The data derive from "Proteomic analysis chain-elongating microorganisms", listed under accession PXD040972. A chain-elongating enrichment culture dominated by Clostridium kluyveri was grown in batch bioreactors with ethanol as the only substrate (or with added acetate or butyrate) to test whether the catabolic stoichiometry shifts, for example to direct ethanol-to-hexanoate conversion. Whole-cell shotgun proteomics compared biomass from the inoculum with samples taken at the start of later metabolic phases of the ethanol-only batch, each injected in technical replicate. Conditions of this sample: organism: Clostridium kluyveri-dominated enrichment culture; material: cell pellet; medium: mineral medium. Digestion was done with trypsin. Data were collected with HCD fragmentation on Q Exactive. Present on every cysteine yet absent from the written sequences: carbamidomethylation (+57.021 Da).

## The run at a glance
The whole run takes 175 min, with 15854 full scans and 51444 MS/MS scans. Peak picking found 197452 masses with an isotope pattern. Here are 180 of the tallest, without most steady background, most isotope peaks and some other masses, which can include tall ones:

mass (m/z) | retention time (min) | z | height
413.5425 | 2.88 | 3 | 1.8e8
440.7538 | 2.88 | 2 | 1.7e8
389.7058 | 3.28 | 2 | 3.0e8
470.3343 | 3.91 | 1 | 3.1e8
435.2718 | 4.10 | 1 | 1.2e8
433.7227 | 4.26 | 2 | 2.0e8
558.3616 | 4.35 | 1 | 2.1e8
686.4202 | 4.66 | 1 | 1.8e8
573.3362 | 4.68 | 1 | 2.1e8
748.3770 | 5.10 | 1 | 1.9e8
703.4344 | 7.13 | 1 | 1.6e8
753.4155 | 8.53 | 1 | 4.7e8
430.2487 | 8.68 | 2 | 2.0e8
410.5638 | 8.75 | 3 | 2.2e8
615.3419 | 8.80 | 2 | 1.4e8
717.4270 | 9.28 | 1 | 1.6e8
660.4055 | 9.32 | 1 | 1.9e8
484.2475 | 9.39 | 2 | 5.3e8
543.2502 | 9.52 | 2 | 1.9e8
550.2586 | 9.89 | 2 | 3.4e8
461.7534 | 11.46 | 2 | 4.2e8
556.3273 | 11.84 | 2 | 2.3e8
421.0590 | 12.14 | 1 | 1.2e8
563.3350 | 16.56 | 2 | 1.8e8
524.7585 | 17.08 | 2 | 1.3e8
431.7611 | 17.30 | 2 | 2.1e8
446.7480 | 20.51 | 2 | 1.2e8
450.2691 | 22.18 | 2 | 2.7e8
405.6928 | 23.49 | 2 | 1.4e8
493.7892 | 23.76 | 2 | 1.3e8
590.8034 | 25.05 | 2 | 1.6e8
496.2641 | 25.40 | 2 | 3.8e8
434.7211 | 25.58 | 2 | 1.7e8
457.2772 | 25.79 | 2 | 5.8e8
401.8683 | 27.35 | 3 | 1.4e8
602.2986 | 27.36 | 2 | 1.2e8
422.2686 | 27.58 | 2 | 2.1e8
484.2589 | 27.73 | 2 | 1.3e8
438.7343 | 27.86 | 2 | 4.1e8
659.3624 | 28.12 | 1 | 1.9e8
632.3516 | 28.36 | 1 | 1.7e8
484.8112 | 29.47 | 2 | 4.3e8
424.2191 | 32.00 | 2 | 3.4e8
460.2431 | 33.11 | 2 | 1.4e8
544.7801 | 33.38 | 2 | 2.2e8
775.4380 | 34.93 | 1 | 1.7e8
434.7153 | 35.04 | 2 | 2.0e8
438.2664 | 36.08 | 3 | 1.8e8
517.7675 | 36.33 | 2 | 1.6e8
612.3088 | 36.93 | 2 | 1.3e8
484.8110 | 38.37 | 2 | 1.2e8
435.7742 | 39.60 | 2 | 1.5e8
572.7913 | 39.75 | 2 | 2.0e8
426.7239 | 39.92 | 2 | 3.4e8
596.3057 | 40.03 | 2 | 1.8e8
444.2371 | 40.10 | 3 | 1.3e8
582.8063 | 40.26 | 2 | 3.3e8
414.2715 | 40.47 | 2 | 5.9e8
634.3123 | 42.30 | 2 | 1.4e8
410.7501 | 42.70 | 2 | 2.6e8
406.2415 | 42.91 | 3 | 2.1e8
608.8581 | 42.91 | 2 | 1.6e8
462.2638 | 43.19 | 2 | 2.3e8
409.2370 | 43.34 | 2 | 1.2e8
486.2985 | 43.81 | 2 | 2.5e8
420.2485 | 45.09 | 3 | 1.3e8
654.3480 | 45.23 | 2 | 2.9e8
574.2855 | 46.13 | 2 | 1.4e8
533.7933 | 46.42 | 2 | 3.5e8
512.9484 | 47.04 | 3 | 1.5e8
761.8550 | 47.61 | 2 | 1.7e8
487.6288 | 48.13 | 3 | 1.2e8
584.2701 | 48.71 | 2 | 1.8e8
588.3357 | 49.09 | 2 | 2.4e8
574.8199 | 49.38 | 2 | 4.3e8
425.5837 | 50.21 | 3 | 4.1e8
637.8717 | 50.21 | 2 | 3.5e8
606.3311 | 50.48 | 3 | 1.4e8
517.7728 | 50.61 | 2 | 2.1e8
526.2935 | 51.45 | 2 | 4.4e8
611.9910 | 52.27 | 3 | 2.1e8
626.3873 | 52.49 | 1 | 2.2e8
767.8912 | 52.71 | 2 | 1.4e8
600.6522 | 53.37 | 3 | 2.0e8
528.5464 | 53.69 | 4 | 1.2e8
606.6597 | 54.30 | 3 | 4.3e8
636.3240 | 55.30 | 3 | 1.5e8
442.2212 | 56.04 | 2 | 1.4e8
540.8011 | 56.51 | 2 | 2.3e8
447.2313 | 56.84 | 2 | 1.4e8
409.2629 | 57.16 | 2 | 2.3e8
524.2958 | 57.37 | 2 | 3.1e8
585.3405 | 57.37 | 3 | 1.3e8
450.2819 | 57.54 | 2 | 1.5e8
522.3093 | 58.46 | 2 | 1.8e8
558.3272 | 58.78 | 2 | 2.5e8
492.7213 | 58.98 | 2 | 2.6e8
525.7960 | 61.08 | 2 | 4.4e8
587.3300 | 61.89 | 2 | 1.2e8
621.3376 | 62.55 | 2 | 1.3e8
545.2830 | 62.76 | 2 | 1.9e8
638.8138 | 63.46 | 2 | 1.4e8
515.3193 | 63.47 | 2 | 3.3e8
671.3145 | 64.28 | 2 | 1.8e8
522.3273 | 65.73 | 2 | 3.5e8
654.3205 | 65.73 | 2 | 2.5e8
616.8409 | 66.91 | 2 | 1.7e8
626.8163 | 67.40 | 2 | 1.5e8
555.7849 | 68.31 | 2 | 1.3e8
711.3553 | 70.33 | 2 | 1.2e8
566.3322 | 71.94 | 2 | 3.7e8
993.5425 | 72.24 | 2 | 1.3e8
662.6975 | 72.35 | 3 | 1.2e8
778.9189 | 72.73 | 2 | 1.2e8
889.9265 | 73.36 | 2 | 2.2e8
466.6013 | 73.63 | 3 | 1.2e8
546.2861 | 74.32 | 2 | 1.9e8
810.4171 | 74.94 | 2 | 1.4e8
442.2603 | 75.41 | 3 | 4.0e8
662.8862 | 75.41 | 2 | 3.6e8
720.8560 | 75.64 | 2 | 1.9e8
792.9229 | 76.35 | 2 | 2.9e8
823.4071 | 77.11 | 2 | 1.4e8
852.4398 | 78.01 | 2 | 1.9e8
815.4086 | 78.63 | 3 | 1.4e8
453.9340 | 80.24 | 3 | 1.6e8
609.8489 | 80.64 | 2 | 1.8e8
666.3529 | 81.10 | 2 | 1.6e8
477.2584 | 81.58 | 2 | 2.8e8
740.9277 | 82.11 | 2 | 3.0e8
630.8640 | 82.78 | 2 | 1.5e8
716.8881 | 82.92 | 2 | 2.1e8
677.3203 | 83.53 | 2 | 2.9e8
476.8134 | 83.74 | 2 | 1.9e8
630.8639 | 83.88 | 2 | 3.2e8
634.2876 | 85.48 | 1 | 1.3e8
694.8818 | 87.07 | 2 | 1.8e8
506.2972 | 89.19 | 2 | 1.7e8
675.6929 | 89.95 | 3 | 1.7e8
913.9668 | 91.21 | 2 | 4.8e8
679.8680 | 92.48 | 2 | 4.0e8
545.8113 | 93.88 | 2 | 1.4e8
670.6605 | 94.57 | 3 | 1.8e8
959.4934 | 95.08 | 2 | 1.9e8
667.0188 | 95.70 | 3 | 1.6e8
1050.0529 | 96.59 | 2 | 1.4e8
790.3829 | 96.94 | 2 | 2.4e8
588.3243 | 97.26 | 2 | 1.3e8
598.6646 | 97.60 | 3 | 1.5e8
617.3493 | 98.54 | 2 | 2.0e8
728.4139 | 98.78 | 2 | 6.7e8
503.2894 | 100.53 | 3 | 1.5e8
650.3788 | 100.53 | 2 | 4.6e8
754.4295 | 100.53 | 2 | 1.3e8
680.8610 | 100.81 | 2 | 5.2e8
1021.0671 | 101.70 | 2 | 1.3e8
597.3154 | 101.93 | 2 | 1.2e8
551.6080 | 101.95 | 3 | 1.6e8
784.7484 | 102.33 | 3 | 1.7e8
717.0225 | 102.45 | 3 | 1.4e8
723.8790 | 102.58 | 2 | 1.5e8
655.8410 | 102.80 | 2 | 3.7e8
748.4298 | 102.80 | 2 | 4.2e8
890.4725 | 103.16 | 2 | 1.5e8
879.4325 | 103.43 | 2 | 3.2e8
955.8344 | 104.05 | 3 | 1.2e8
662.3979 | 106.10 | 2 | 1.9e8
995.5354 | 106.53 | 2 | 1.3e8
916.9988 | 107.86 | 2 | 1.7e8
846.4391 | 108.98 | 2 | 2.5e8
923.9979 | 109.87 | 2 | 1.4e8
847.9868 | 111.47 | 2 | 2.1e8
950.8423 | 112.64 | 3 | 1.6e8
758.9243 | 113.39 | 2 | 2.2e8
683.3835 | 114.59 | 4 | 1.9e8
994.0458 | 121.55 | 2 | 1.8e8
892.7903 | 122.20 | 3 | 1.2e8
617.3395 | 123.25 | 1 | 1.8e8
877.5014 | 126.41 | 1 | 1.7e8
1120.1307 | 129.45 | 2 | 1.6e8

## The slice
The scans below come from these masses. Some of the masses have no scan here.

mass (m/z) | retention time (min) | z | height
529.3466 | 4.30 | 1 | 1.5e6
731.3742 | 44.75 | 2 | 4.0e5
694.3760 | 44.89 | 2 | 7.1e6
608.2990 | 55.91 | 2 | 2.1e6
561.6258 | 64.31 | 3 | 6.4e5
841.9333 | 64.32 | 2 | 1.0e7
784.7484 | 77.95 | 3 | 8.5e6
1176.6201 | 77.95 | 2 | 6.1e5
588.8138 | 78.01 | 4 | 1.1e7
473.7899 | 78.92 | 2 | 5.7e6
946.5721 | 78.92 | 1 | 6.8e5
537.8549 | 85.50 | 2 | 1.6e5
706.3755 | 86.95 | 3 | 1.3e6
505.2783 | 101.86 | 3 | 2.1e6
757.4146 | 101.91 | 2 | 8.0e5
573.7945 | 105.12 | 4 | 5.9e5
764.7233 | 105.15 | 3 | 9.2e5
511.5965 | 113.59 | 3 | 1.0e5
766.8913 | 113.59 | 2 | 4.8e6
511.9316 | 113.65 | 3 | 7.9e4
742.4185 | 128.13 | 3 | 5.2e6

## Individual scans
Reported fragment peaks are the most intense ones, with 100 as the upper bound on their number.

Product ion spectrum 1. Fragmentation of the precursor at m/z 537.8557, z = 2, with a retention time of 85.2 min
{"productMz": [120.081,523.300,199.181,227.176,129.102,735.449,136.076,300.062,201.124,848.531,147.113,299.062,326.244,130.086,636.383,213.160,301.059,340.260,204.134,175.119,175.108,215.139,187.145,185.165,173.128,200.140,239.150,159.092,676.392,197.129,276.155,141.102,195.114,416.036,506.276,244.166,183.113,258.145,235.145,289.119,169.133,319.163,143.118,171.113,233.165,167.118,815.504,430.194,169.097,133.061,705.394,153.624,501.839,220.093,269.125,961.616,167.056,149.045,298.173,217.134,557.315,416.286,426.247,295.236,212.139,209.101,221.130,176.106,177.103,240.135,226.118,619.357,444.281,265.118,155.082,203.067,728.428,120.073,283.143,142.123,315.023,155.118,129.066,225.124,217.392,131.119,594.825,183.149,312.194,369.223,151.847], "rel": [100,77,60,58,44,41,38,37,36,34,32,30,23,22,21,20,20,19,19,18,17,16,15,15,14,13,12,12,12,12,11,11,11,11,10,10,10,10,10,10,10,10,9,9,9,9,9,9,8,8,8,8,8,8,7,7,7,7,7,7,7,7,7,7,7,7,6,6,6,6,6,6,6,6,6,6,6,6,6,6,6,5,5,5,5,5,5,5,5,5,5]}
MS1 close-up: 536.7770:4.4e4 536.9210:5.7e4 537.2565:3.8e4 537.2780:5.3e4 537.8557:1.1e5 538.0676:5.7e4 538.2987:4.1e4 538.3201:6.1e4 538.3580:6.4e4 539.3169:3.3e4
Peptide: ILIVLPGPPR
Posterior probability: 99%
Peak identities: y1+ 175.119, y3+ 369.223, y4+ 426.247, y5+ 523.300, y6+ 636.383, y7+ 735.449, y8+ 848.531, y9+ 961.616, b2+ 227.176, b3+ 340.260, y5-NH3+ 506.276, y6-NH3+ 619.357, a2+ 199.181, LIV internal 326.244

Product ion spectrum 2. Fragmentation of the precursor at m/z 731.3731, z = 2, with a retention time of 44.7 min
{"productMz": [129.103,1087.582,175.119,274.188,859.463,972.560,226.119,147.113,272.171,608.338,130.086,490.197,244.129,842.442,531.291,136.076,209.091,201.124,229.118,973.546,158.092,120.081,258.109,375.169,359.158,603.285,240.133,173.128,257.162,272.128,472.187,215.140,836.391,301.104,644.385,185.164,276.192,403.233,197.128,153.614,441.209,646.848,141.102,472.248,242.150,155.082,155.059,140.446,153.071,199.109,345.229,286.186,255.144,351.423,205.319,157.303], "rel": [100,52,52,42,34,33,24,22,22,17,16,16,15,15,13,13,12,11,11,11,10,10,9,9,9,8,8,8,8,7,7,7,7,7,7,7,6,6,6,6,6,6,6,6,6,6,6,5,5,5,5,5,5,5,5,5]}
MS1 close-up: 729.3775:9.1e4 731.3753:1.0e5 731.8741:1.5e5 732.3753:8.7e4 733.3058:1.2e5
Peptide: MDKDLQSIQEVR
Posterior probability: 99%
Peak identities: y1+ 175.119, y2+ 274.188, y3+ 403.233, y4+ 531.291, y5+ 644.385, y7+ 859.463, y8+ 972.560, y9+ 1087.582, y10++ 608.338, b3+ 375.169, b4+ 490.197, b5+ 603.285, y1-NH3+ 158.092, y2-NH3+ 257.162, y7-NH3+ 842.442, b4-H2O+ 472.187, SI-CO internal 173.128, SI internal 201.124, DL internal 229.118, LQ internal 242.150, DK internal 244.129, QE internal 258.109, DKD internal 359.158

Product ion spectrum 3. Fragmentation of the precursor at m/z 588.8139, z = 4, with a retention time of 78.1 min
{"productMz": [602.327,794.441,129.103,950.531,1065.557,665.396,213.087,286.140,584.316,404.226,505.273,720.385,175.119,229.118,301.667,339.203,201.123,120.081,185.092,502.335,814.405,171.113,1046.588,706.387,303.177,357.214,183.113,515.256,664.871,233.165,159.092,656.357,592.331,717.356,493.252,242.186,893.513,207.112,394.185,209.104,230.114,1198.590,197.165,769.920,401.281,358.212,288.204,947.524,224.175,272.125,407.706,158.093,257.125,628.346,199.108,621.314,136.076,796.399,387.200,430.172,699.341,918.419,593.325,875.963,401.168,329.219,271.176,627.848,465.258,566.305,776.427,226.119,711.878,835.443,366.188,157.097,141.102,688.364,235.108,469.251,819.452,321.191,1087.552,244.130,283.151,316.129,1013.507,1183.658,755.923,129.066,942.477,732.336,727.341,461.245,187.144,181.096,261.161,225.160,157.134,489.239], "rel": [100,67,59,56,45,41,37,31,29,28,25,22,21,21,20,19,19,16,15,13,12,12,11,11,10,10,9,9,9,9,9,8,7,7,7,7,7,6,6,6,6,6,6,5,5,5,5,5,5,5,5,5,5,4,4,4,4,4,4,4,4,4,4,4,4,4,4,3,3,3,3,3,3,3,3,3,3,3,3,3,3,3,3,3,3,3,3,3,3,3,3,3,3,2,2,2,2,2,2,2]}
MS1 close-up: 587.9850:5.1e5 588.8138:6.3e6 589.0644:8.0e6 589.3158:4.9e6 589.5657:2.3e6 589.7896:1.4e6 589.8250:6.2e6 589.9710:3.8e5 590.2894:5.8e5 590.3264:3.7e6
Peptide: KLSFETLQVHAGQVPDPTTGAR
Posterior probability: 99%
Peak identities: y1+ 175.119, y3+ 303.177, y4+ 404.226, y5+ 505.273, y6+ 602.327, y6++ 301.667, y7+ 717.356, y8+ 814.405, y8++ 407.706, y14+++ 469.251, b2+ 242.186, b3+ 329.219, b6+ 706.387, b7+ 819.452, b8+ 947.524, b9+ 1046.588, b10+ 1183.658, b10++ 592.331, b11++ 627.848, b12++ 656.357, b13++ 720.385, b14++ 769.920, b16++ 875.963, b16+++ 584.316, y1-NH3+ 158.093, y4-NH3+ 387.200, y7-H2O+ 699.341, y8-H2O+ 796.399, b2-H2O+ 224.175, b2-NH3+ 225.160, b6-H2O+ 688.364, b8-H2O++ 465.258, b13-NH3++ 711.878, TGA internal 230.114, AGQ internal 257.125, HAGQ internal 394.185, imm F 120.081, b11++ isotope 628.346

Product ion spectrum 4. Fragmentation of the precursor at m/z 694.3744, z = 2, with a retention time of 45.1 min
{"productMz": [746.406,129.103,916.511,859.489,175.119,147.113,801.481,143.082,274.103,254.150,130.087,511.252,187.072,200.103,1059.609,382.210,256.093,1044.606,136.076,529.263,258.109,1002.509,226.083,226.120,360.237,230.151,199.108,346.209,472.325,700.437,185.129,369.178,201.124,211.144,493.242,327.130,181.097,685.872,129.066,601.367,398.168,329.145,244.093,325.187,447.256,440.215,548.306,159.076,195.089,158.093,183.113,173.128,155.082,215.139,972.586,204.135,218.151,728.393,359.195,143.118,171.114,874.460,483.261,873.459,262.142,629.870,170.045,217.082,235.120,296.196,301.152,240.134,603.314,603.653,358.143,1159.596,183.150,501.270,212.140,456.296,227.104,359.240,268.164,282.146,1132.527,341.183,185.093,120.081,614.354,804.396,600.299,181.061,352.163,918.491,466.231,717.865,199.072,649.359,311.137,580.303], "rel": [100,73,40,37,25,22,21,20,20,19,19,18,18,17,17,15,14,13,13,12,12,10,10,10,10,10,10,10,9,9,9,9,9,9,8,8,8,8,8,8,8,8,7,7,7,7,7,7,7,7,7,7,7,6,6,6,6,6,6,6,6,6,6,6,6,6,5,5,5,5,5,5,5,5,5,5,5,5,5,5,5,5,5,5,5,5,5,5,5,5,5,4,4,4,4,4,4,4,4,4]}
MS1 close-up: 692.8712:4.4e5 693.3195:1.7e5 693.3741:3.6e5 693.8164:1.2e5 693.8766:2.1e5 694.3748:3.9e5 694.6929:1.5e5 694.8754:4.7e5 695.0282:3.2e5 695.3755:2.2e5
Peptide: AAGESIIPTTTGAAK
Posterior probability: 99%
Peak identities: y1+ 147.113, y2+ 218.151, y4+ 346.209, y5+ 447.256, y6+ 548.306, y7+ 649.359, y8+ 746.406, y9+ 859.489, y11+ 1059.609, b2+ 143.082, b3+ 200.103, b4+ 329.145, b6+ 529.263, y1-H2O+ 129.103, y1-NH3+ 130.087, y2-NH3+ 201.124, y8-H2O+ 728.393, b4-H2O+ 311.137, b5-H2O+ 398.168, b6-H2O+ 511.252, a4+ 301.152, a6+ 501.270, GES-H2O internal 256.093, AGE internal 258.109, GES internal 274.103

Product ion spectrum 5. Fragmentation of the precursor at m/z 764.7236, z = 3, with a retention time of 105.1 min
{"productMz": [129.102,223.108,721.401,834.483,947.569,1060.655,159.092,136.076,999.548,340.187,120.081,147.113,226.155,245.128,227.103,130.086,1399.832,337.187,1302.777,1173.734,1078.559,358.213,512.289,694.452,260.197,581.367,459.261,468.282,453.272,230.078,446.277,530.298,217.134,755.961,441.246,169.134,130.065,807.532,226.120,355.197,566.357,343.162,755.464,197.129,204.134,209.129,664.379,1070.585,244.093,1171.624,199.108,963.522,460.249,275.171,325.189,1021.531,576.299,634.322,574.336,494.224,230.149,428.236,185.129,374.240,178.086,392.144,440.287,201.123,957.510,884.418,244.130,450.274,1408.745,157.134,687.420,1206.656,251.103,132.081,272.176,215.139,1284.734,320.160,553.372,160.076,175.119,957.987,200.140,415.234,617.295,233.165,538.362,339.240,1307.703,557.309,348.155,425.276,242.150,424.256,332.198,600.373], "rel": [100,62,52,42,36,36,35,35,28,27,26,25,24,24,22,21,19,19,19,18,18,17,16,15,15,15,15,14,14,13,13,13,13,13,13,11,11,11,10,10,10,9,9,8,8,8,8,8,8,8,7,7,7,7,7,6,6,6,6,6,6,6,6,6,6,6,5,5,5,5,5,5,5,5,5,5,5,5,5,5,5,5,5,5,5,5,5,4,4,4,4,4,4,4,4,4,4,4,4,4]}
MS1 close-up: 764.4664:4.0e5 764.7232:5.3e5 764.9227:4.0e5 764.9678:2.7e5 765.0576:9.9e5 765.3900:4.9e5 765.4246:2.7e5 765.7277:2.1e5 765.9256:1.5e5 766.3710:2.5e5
Peptide: SYKDNLYTTKDEFLQWIK
Posterior probability: 99%
Peak identities: y1+ 147.113, y2+ 260.197, y3+ 446.277, y4+ 574.336, y5+ 687.420, y6+ 834.483, y7+ 963.522, y8+ 1078.559, y9+ 1206.656, y10+ 1307.703, y11+ 1408.745, y16++ 1021.531, b2+ 251.103, b4+ 494.224, b7+ 884.418, y1-H2O+ 129.102, y1-NH3+ 130.086, y4-NH3+ 557.309, a2+ 223.108, DNL internal 343.162, DEF internal 392.144, imm F 120.081, imm Y 136.076, imm W 159.092

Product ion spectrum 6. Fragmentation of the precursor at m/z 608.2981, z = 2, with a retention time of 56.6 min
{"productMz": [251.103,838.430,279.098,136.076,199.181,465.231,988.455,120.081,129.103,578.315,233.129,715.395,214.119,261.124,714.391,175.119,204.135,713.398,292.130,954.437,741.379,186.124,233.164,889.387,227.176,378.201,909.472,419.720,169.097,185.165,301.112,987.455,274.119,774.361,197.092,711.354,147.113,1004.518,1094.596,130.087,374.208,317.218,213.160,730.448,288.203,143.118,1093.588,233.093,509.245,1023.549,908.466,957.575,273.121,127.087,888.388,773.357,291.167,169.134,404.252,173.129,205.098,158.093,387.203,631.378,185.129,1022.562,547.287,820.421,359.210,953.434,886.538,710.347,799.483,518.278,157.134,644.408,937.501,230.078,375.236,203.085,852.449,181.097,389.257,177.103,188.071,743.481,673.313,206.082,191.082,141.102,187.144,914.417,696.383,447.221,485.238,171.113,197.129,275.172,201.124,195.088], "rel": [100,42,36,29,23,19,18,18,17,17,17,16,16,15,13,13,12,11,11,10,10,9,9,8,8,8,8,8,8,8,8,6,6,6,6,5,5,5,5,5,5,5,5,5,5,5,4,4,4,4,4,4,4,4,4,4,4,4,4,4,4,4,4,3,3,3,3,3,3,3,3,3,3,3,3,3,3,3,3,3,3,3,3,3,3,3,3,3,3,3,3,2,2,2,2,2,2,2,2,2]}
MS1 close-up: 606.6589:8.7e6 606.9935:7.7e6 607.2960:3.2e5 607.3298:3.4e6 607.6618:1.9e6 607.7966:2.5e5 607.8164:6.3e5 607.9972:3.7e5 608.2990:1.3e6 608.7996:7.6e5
Peptide: DYVPYISSGSK
Posterior probability: 98%
Peak identities: y1+ 147.113, y3+ 291.167, y4+ 378.201, y5+ 465.231, y6+ 578.315, y7+ 741.379, y8+ 838.430, y8++ 419.720, y9+ 937.501, b2+ 279.098, y1-H2O+ 129.103, y1-NH3+ 130.087, y5-H2O+ 447.221, y8-H2O+ 820.421, a2+ 251.103, PYI internal 374.208, imm Y 136.076
Probable co-eluting peptide: IIVDTYGGYGR/2 at m/z 607.31, with y1+ 175.119, b2+ 227.176, y5+ 509.245, y7+ 773.357, y8+ 888.388, y9+ 987.455

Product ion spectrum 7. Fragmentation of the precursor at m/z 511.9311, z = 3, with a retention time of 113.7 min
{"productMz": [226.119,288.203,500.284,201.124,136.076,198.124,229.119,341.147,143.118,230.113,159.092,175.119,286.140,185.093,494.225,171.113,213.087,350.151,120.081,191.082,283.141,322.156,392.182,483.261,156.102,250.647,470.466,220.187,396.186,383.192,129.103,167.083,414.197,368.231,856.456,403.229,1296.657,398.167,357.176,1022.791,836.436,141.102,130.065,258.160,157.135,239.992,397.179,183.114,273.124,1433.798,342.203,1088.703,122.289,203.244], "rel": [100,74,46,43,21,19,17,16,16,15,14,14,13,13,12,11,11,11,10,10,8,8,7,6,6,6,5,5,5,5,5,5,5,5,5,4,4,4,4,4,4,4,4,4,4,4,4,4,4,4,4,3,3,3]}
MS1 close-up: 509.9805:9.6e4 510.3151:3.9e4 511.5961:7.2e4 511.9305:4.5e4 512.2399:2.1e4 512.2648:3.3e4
Peptide: DIYWVGALDPDLR with an M+1 precursor
Posterior probability: 99%
Peak identities: y1+ 175.119, y2+ 288.203, y3+ 403.229, y4+ 500.284, y4++ 250.647, y8+ 856.456, b2+ 229.119, b3+ 392.182, y4-NH3+ 483.261, a2+ 201.124, GALD internal 357.176, imm Y 136.076, imm W 159.092

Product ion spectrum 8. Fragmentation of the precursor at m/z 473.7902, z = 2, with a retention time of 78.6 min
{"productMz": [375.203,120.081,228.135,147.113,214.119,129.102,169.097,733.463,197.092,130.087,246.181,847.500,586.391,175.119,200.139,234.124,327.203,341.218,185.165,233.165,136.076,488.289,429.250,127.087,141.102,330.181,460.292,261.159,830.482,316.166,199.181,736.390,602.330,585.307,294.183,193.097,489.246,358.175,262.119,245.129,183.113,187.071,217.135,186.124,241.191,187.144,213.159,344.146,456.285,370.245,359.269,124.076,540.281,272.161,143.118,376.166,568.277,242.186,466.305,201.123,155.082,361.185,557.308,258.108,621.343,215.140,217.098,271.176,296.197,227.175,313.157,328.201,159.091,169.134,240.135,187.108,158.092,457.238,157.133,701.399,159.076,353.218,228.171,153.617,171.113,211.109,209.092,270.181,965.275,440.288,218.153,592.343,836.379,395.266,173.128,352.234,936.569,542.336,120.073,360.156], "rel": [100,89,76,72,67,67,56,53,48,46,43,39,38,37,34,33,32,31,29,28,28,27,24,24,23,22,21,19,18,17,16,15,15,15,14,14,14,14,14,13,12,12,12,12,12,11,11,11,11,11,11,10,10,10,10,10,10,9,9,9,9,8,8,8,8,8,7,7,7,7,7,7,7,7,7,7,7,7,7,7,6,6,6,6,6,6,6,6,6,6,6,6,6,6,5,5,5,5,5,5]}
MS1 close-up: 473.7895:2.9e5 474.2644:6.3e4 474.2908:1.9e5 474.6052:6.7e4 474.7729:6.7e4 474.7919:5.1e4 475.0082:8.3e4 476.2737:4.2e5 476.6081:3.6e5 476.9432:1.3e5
Peptide: VNFINLVK
Posterior probability: 90%
Peak identities: y1+ 147.113, y2+ 246.181, y3+ 359.269, y5+ 586.391, y6+ 733.463, y7+ 847.500, b2+ 214.119, b3+ 361.185, b6+ 701.399, y1-H2O+ 129.102, y1-NH3+ 130.087, y2-H2O+ 228.171, y4-NH3+ 456.285, y7-NH3+ 830.482, b2-NH3+ 197.092, a2+ 186.124, NLV internal 327.203, INL internal 341.218, NFI internal 375.203, INLV internal 440.288, FINL internal 488.289, NFIN internal 489.246, imm F 120.081

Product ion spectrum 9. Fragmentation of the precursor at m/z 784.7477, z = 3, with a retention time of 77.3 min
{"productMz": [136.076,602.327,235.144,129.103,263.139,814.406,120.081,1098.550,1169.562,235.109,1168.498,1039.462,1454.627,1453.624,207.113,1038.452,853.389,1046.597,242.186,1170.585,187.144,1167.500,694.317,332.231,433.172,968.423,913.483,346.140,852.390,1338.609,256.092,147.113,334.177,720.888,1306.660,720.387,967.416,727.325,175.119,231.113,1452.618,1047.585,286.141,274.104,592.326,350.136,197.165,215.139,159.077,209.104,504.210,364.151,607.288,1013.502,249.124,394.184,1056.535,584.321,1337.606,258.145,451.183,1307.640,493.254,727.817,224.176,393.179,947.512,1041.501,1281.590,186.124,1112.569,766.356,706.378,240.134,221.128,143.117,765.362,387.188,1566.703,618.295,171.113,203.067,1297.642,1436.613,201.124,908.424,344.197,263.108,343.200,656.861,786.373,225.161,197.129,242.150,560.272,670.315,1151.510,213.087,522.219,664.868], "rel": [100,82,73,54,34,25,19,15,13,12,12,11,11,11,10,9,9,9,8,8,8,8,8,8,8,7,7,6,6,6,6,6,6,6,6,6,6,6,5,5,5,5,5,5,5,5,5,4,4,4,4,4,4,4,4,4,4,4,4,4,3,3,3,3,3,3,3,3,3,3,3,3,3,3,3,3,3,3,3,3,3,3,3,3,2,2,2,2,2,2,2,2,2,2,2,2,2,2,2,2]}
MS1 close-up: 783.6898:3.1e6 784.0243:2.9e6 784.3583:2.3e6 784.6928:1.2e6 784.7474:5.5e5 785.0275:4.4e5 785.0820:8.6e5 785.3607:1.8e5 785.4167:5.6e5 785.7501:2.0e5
The same neutral mass as scan 3, in a different charge state. The peaks in common include scan 3's b6+, b8+, b9+, b10++, b13++, y1+, y6+ and y8+.
Peptide: KLSFETLQVHAGQVPDPTTGAR
Posterior probability: 99%
Peak identities: y1+ 175.119, y6+ 602.327, y8+ 814.406, y9+ 913.483, y11+ 1098.550, y13+ 1306.660, y21++ 1112.569, b2+ 242.186, b6+ 706.378, b8+ 947.512, b9+ 1046.597, b10++ 592.326, b13++ 720.387, y6-H2O+ 584.321, b2-H2O+ 224.176, b2-NH3+ 225.161, TLQ internal 343.200, SFE-H2O internal 346.140, SFE internal 364.151, HAGQ internal 394.184, imm F 120.081, b13++ isotope 720.888

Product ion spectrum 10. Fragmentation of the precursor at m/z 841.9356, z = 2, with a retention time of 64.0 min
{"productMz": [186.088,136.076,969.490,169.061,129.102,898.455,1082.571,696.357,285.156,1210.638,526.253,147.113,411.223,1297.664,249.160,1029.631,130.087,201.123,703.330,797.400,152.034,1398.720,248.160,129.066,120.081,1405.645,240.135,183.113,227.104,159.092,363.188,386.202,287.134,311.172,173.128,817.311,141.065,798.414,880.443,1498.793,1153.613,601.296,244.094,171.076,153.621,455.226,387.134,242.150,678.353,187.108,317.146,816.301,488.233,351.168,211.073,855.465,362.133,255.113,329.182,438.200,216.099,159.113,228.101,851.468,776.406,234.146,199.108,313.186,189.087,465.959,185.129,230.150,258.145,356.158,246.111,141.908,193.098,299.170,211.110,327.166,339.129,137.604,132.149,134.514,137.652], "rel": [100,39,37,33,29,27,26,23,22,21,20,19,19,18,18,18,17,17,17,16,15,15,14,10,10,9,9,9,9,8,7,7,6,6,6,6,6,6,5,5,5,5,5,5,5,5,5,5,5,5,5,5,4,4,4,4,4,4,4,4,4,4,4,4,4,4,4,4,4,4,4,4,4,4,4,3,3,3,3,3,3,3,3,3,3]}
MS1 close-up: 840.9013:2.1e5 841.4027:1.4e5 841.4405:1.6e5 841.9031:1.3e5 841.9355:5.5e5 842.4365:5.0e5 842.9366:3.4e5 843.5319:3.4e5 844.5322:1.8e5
Peptide: GQVTSGALATTGIDYTK
Posterior probability: 99%
Peak identities: y1+ 147.113, y2+ 248.160, y3+ 411.223, y4+ 526.253, y6+ 696.357, y7+ 797.400, y8+ 898.455, y9+ 969.490, y10+ 1082.571, y11+ 1153.613, y12+ 1210.638, y13+ 1297.664, y14+ 1398.720, b2+ 186.088, b3+ 285.156, b4+ 386.202, b7+ 601.296, y1-H2O+ 129.102, y1-NH3+ 130.087, y2-H2O+ 230.150, y6-H2O+ 678.353, y8-H2O+ 880.443, b2-NH3+ 169.061, b5-H2O+ 455.226, GA internal 129.066, TS-H2O internal 171.076, VT-CO internal 173.128, VT-H2O internal 183.113, AL internal 185.129, TS internal 189.087, VT internal 201.123, SGA internal 216.099, GAL internal 242.150, TSG internal 246.111, QVT-H2O internal 311.172, GALA internal 313.186, TSGA internal 317.146, QVT internal 329.182, imm Y 136.076

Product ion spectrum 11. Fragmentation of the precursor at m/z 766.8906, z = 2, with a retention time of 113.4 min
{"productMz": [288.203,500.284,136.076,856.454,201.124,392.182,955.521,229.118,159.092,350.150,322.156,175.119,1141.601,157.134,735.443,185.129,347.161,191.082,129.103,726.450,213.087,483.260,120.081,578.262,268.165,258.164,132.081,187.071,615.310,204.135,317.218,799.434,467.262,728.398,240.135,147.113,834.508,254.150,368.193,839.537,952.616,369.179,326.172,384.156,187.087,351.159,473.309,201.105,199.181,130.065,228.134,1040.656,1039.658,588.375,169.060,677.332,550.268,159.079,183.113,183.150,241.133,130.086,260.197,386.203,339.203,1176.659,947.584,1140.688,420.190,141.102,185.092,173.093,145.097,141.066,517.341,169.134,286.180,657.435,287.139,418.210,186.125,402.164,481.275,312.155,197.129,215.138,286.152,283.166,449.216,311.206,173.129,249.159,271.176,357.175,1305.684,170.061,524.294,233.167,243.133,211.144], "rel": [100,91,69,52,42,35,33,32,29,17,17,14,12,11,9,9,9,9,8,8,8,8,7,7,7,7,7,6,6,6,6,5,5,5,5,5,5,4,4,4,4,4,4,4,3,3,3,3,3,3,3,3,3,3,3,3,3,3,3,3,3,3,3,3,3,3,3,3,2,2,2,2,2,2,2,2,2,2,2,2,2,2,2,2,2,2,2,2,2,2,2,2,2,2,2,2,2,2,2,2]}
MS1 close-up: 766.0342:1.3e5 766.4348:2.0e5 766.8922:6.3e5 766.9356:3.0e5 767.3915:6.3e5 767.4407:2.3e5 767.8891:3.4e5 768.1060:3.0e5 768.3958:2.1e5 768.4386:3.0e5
Peptide: DIYWVGALDPDLR
Posterior probability: 99%
Peak identities: y1+ 175.119, y2+ 288.203, y4+ 500.284, y5+ 615.310, y6+ 728.398, y7+ 799.434, y8+ 856.454, y9+ 955.521, y10+ 1141.601, b2+ 229.118, b3+ 392.182, b4+ 578.262, b5+ 677.332, y2-NH3+ 271.176, y3-NH3+ 386.203, y4-NH3+ 483.260, a2+ 201.124, a4+ 550.268, AL-CO internal 157.134, DP-CO internal 185.092, AL internal 185.129, DP internal 213.087, VGA internal 228.134, YW-CO internal 322.156, LDP internal 326.172, YW internal 350.150, GALD internal 357.175, YWV internal 449.216, imm Y 136.076, imm W 159.092

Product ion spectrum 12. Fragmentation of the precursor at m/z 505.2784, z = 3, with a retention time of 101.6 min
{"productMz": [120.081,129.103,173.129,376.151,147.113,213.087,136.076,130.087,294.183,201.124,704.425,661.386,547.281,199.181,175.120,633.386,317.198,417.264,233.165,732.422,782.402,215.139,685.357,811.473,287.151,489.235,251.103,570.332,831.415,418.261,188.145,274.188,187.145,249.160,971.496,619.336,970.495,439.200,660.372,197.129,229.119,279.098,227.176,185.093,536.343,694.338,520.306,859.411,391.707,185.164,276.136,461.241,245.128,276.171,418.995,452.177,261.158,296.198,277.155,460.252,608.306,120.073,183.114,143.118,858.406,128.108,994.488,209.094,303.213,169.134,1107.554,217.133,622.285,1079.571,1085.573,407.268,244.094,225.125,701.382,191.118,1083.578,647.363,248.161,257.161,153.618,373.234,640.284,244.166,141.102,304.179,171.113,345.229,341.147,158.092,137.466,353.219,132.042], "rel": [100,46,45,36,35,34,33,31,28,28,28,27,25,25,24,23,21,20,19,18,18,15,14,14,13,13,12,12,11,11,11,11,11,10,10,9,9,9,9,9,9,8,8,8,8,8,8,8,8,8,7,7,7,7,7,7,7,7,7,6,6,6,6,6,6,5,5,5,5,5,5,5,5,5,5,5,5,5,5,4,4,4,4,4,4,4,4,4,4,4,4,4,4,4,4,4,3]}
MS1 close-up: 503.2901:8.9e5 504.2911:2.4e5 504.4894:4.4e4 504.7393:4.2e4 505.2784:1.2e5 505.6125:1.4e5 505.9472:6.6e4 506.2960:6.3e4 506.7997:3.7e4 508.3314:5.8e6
Peptide: LFRPFAPDYLFK
Posterior probability: 99%
Peak identities: y1+ 147.113, y2+ 294.183, y3+ 407.268, y4+ 570.332, y5+ 685.357, y6+ 782.402, y6++ 391.707, b2+ 261.158, b3+ 417.264, b5+ 661.386, b6+ 732.422, b9+ 1107.554, y1-H2O+ 129.103, y1-NH3+ 130.087, y2-H2O+ 276.171, y2-NH3+ 277.155, y9-H2O+ 1079.571, b7-H2O+ 811.473, a2+ 233.165, a5+ 633.386, a6+ 704.425, PDY internal 376.151, PDYL internal 489.235, imm F 120.081, imm Y 136.076

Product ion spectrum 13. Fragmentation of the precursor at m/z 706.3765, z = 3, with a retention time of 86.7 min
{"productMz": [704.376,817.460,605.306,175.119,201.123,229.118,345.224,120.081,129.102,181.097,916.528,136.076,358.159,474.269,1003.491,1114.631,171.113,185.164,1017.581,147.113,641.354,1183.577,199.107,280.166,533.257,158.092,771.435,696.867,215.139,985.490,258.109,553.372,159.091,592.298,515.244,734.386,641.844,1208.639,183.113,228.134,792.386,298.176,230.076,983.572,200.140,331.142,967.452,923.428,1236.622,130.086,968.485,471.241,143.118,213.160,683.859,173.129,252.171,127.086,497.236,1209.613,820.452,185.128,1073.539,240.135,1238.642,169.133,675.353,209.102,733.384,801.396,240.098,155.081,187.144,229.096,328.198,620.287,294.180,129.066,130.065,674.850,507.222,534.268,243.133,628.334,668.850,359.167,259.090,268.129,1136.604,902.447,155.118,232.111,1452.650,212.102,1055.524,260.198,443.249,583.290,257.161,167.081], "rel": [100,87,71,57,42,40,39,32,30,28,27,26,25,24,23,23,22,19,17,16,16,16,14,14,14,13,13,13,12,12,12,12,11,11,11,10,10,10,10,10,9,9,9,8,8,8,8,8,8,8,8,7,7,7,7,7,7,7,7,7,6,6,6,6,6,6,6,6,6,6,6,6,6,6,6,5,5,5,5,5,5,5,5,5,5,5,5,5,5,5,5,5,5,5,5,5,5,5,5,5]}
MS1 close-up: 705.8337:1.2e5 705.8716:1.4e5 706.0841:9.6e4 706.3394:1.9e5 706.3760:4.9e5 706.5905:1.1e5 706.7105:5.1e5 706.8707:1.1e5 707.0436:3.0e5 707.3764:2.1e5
Peptide: VEEIKSDTTPTVIVMEGIR
Posterior probability: 99%
Peak identities: y1+ 175.119, y3+ 345.224, y4+ 474.269, y5+ 605.306, y6+ 704.376, y7+ 817.460, y8+ 916.528, y9+ 1017.581, y10+ 1114.631, b2+ 229.118, b3+ 358.159, b4+ 471.241, b7+ 801.396, b8+ 902.447, b9+ 1003.491, y1-NH3+ 158.092, y3-NH3+ 328.198, b9-H2O+ 985.490, b11-H2O+ 1183.577, b11-H2O++ 592.298, a2+ 201.123, a4+ 443.249, GI-CO internal 143.118, GI internal 171.113, TP-H2O internal 181.097, VI-CO internal 185.164, TP internal 199.107, VI internal 213.160, EI-CO internal 215.139, EI internal 243.133, EE internal 259.090, PTV-H2O internal 280.166, PTV internal 298.176

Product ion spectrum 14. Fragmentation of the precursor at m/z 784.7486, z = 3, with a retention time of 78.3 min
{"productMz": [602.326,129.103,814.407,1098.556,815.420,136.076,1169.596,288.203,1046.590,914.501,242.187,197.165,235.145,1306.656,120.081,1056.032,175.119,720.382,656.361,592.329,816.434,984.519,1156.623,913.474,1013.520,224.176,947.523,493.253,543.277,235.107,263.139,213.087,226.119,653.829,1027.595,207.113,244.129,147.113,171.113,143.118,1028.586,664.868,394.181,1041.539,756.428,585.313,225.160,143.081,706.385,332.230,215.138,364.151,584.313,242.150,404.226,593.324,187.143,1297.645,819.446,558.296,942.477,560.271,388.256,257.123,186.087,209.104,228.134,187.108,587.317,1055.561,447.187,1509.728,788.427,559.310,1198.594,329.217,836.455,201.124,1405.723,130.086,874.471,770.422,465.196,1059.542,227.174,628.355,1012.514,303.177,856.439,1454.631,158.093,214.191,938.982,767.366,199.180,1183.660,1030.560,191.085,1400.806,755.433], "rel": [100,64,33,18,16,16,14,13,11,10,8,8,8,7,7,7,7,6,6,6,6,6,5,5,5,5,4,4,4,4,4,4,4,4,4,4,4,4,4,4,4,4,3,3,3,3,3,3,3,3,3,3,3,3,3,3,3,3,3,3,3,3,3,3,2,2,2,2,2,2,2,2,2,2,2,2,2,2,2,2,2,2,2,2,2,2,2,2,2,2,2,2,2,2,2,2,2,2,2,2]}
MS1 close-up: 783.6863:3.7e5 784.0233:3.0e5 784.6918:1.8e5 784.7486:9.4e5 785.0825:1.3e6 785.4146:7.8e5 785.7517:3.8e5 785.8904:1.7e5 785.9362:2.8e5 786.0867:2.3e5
The same neutral mass as scan 3, in a different charge state and at about the same time. Recurring here: that scan's b10++, b12++, b13++, y1+, y3+, y4+, y6+ and y8+.
Peptide: KLSFETLQVHAGQVPDPTTGAR
Posterior probability: 99%
Peak identities: y1+ 175.119, y3+ 303.177, y4+ 404.226, y6+ 602.326, y8+ 814.407, y9+ 913.474, y10+ 1041.539, y11+ 1098.556, y12+ 1169.596, y13+ 1306.656, y13++ 653.829, y14+ 1405.723, y18++ 938.982, y19++ 1012.514, y20++ 1056.032, b2+ 242.187, b3+ 329.217, b6+ 706.385, b8+ 947.523, b9+ 1046.590, b10+ 1183.660, b10++ 592.329, b12++ 656.361, b13++ 720.382, y1-NH3+ 158.093, y6-H2O+ 584.313, y16-NH3++ 815.420, b2-H2O+ 224.176, b2-NH3+ 225.160, b5-H2O+ 587.317, b9-H2O+ 1028.586, a2+ 214.191, GQ internal 186.087, TL-CO internal 187.143, LS internal 201.124, SF-CO internal 207.113, HA internal 209.104, PD internal 213.087, TL internal 215.138, QV internal 228.134, SF internal 235.107, LQ internal 242.150, AGQ internal 257.123, SFE internal 364.151, HAGQ internal 394.181, SFET internal 465.196, imm F 120.081

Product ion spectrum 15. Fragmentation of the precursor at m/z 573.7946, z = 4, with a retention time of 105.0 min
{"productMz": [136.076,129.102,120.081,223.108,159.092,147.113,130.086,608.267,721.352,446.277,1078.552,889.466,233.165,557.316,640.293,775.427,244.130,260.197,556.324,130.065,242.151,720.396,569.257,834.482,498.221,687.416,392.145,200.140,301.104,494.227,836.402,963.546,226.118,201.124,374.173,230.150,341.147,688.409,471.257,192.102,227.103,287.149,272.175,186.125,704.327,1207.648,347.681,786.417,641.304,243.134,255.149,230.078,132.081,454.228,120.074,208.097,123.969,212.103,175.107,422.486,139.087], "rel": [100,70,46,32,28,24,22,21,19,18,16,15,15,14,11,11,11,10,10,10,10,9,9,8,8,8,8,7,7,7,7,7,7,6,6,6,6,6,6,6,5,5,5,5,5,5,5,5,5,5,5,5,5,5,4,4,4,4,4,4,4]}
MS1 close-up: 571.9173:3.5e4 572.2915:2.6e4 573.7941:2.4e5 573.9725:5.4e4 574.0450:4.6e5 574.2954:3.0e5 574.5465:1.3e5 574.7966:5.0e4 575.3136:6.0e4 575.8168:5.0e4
Same neutral mass as scan 5, at another charge and at about the same time. Recurring here: scan 5's b4+, y1+, y2+, y3+, y5+, y6+ and y8+.
Peptide: SYKDNLYTTKDEFLQWIK
Posterior probability: 99%
Peak identities: y1+ 147.113, y2+ 260.197, y3+ 446.277, y5+ 687.416, y6+ 834.482, y7+ 963.546, y8+ 1078.552, y12++ 786.417, b4+ 494.227, b5+ 608.267, b6+ 721.352, y1-H2O+ 129.102, y1-NH3+ 130.086, y4-H2O+ 556.324, y4-NH3+ 557.316, b6-NH3+ 704.327, a2+ 223.108, DN internal 230.078, TK internal 230.150, LQ internal 242.151, KD internal 244.130, DEF internal 392.145, KDNL internal 471.257, imm F 120.081, imm Y 136.076, imm W 159.092

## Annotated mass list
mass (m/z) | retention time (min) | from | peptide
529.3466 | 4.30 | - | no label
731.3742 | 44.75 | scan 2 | MDKDLQSIQEVR
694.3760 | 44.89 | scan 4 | AAGESIIPTTTGAAK
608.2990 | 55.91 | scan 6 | DYVPYISSGSK
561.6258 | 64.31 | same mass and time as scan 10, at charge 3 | GQVTSGALATTGIDYTK
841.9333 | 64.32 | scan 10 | GQVTSGALATTGIDYTK
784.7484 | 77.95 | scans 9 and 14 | KLSFETLQVHAGQVPDPTTGAR
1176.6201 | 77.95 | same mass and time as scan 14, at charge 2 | KLSFETLQVHAGQVPDPTTGAR
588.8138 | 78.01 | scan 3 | KLSFETLQVHAGQVPDPTTGAR
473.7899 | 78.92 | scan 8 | VNFINLVK
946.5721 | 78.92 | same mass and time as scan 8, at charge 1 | VNFINLVK
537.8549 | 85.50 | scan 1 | ILIVLPGPPR
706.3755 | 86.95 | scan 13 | VEEIKSDTTPTVIVMEGIR
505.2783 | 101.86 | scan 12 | LFRPFAPDYLFK
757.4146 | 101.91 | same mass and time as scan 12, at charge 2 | LFRPFAPDYLFK
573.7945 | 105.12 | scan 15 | SYKDNLYTTKDEFLQWIK
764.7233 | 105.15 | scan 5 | SYKDNLYTTKDEFLQWIK
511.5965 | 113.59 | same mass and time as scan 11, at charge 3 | DIYWVGALDPDLR
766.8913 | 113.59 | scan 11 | DIYWVGALDPDLR
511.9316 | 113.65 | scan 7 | DIYWVGALDPDLR with an M+1 precursor
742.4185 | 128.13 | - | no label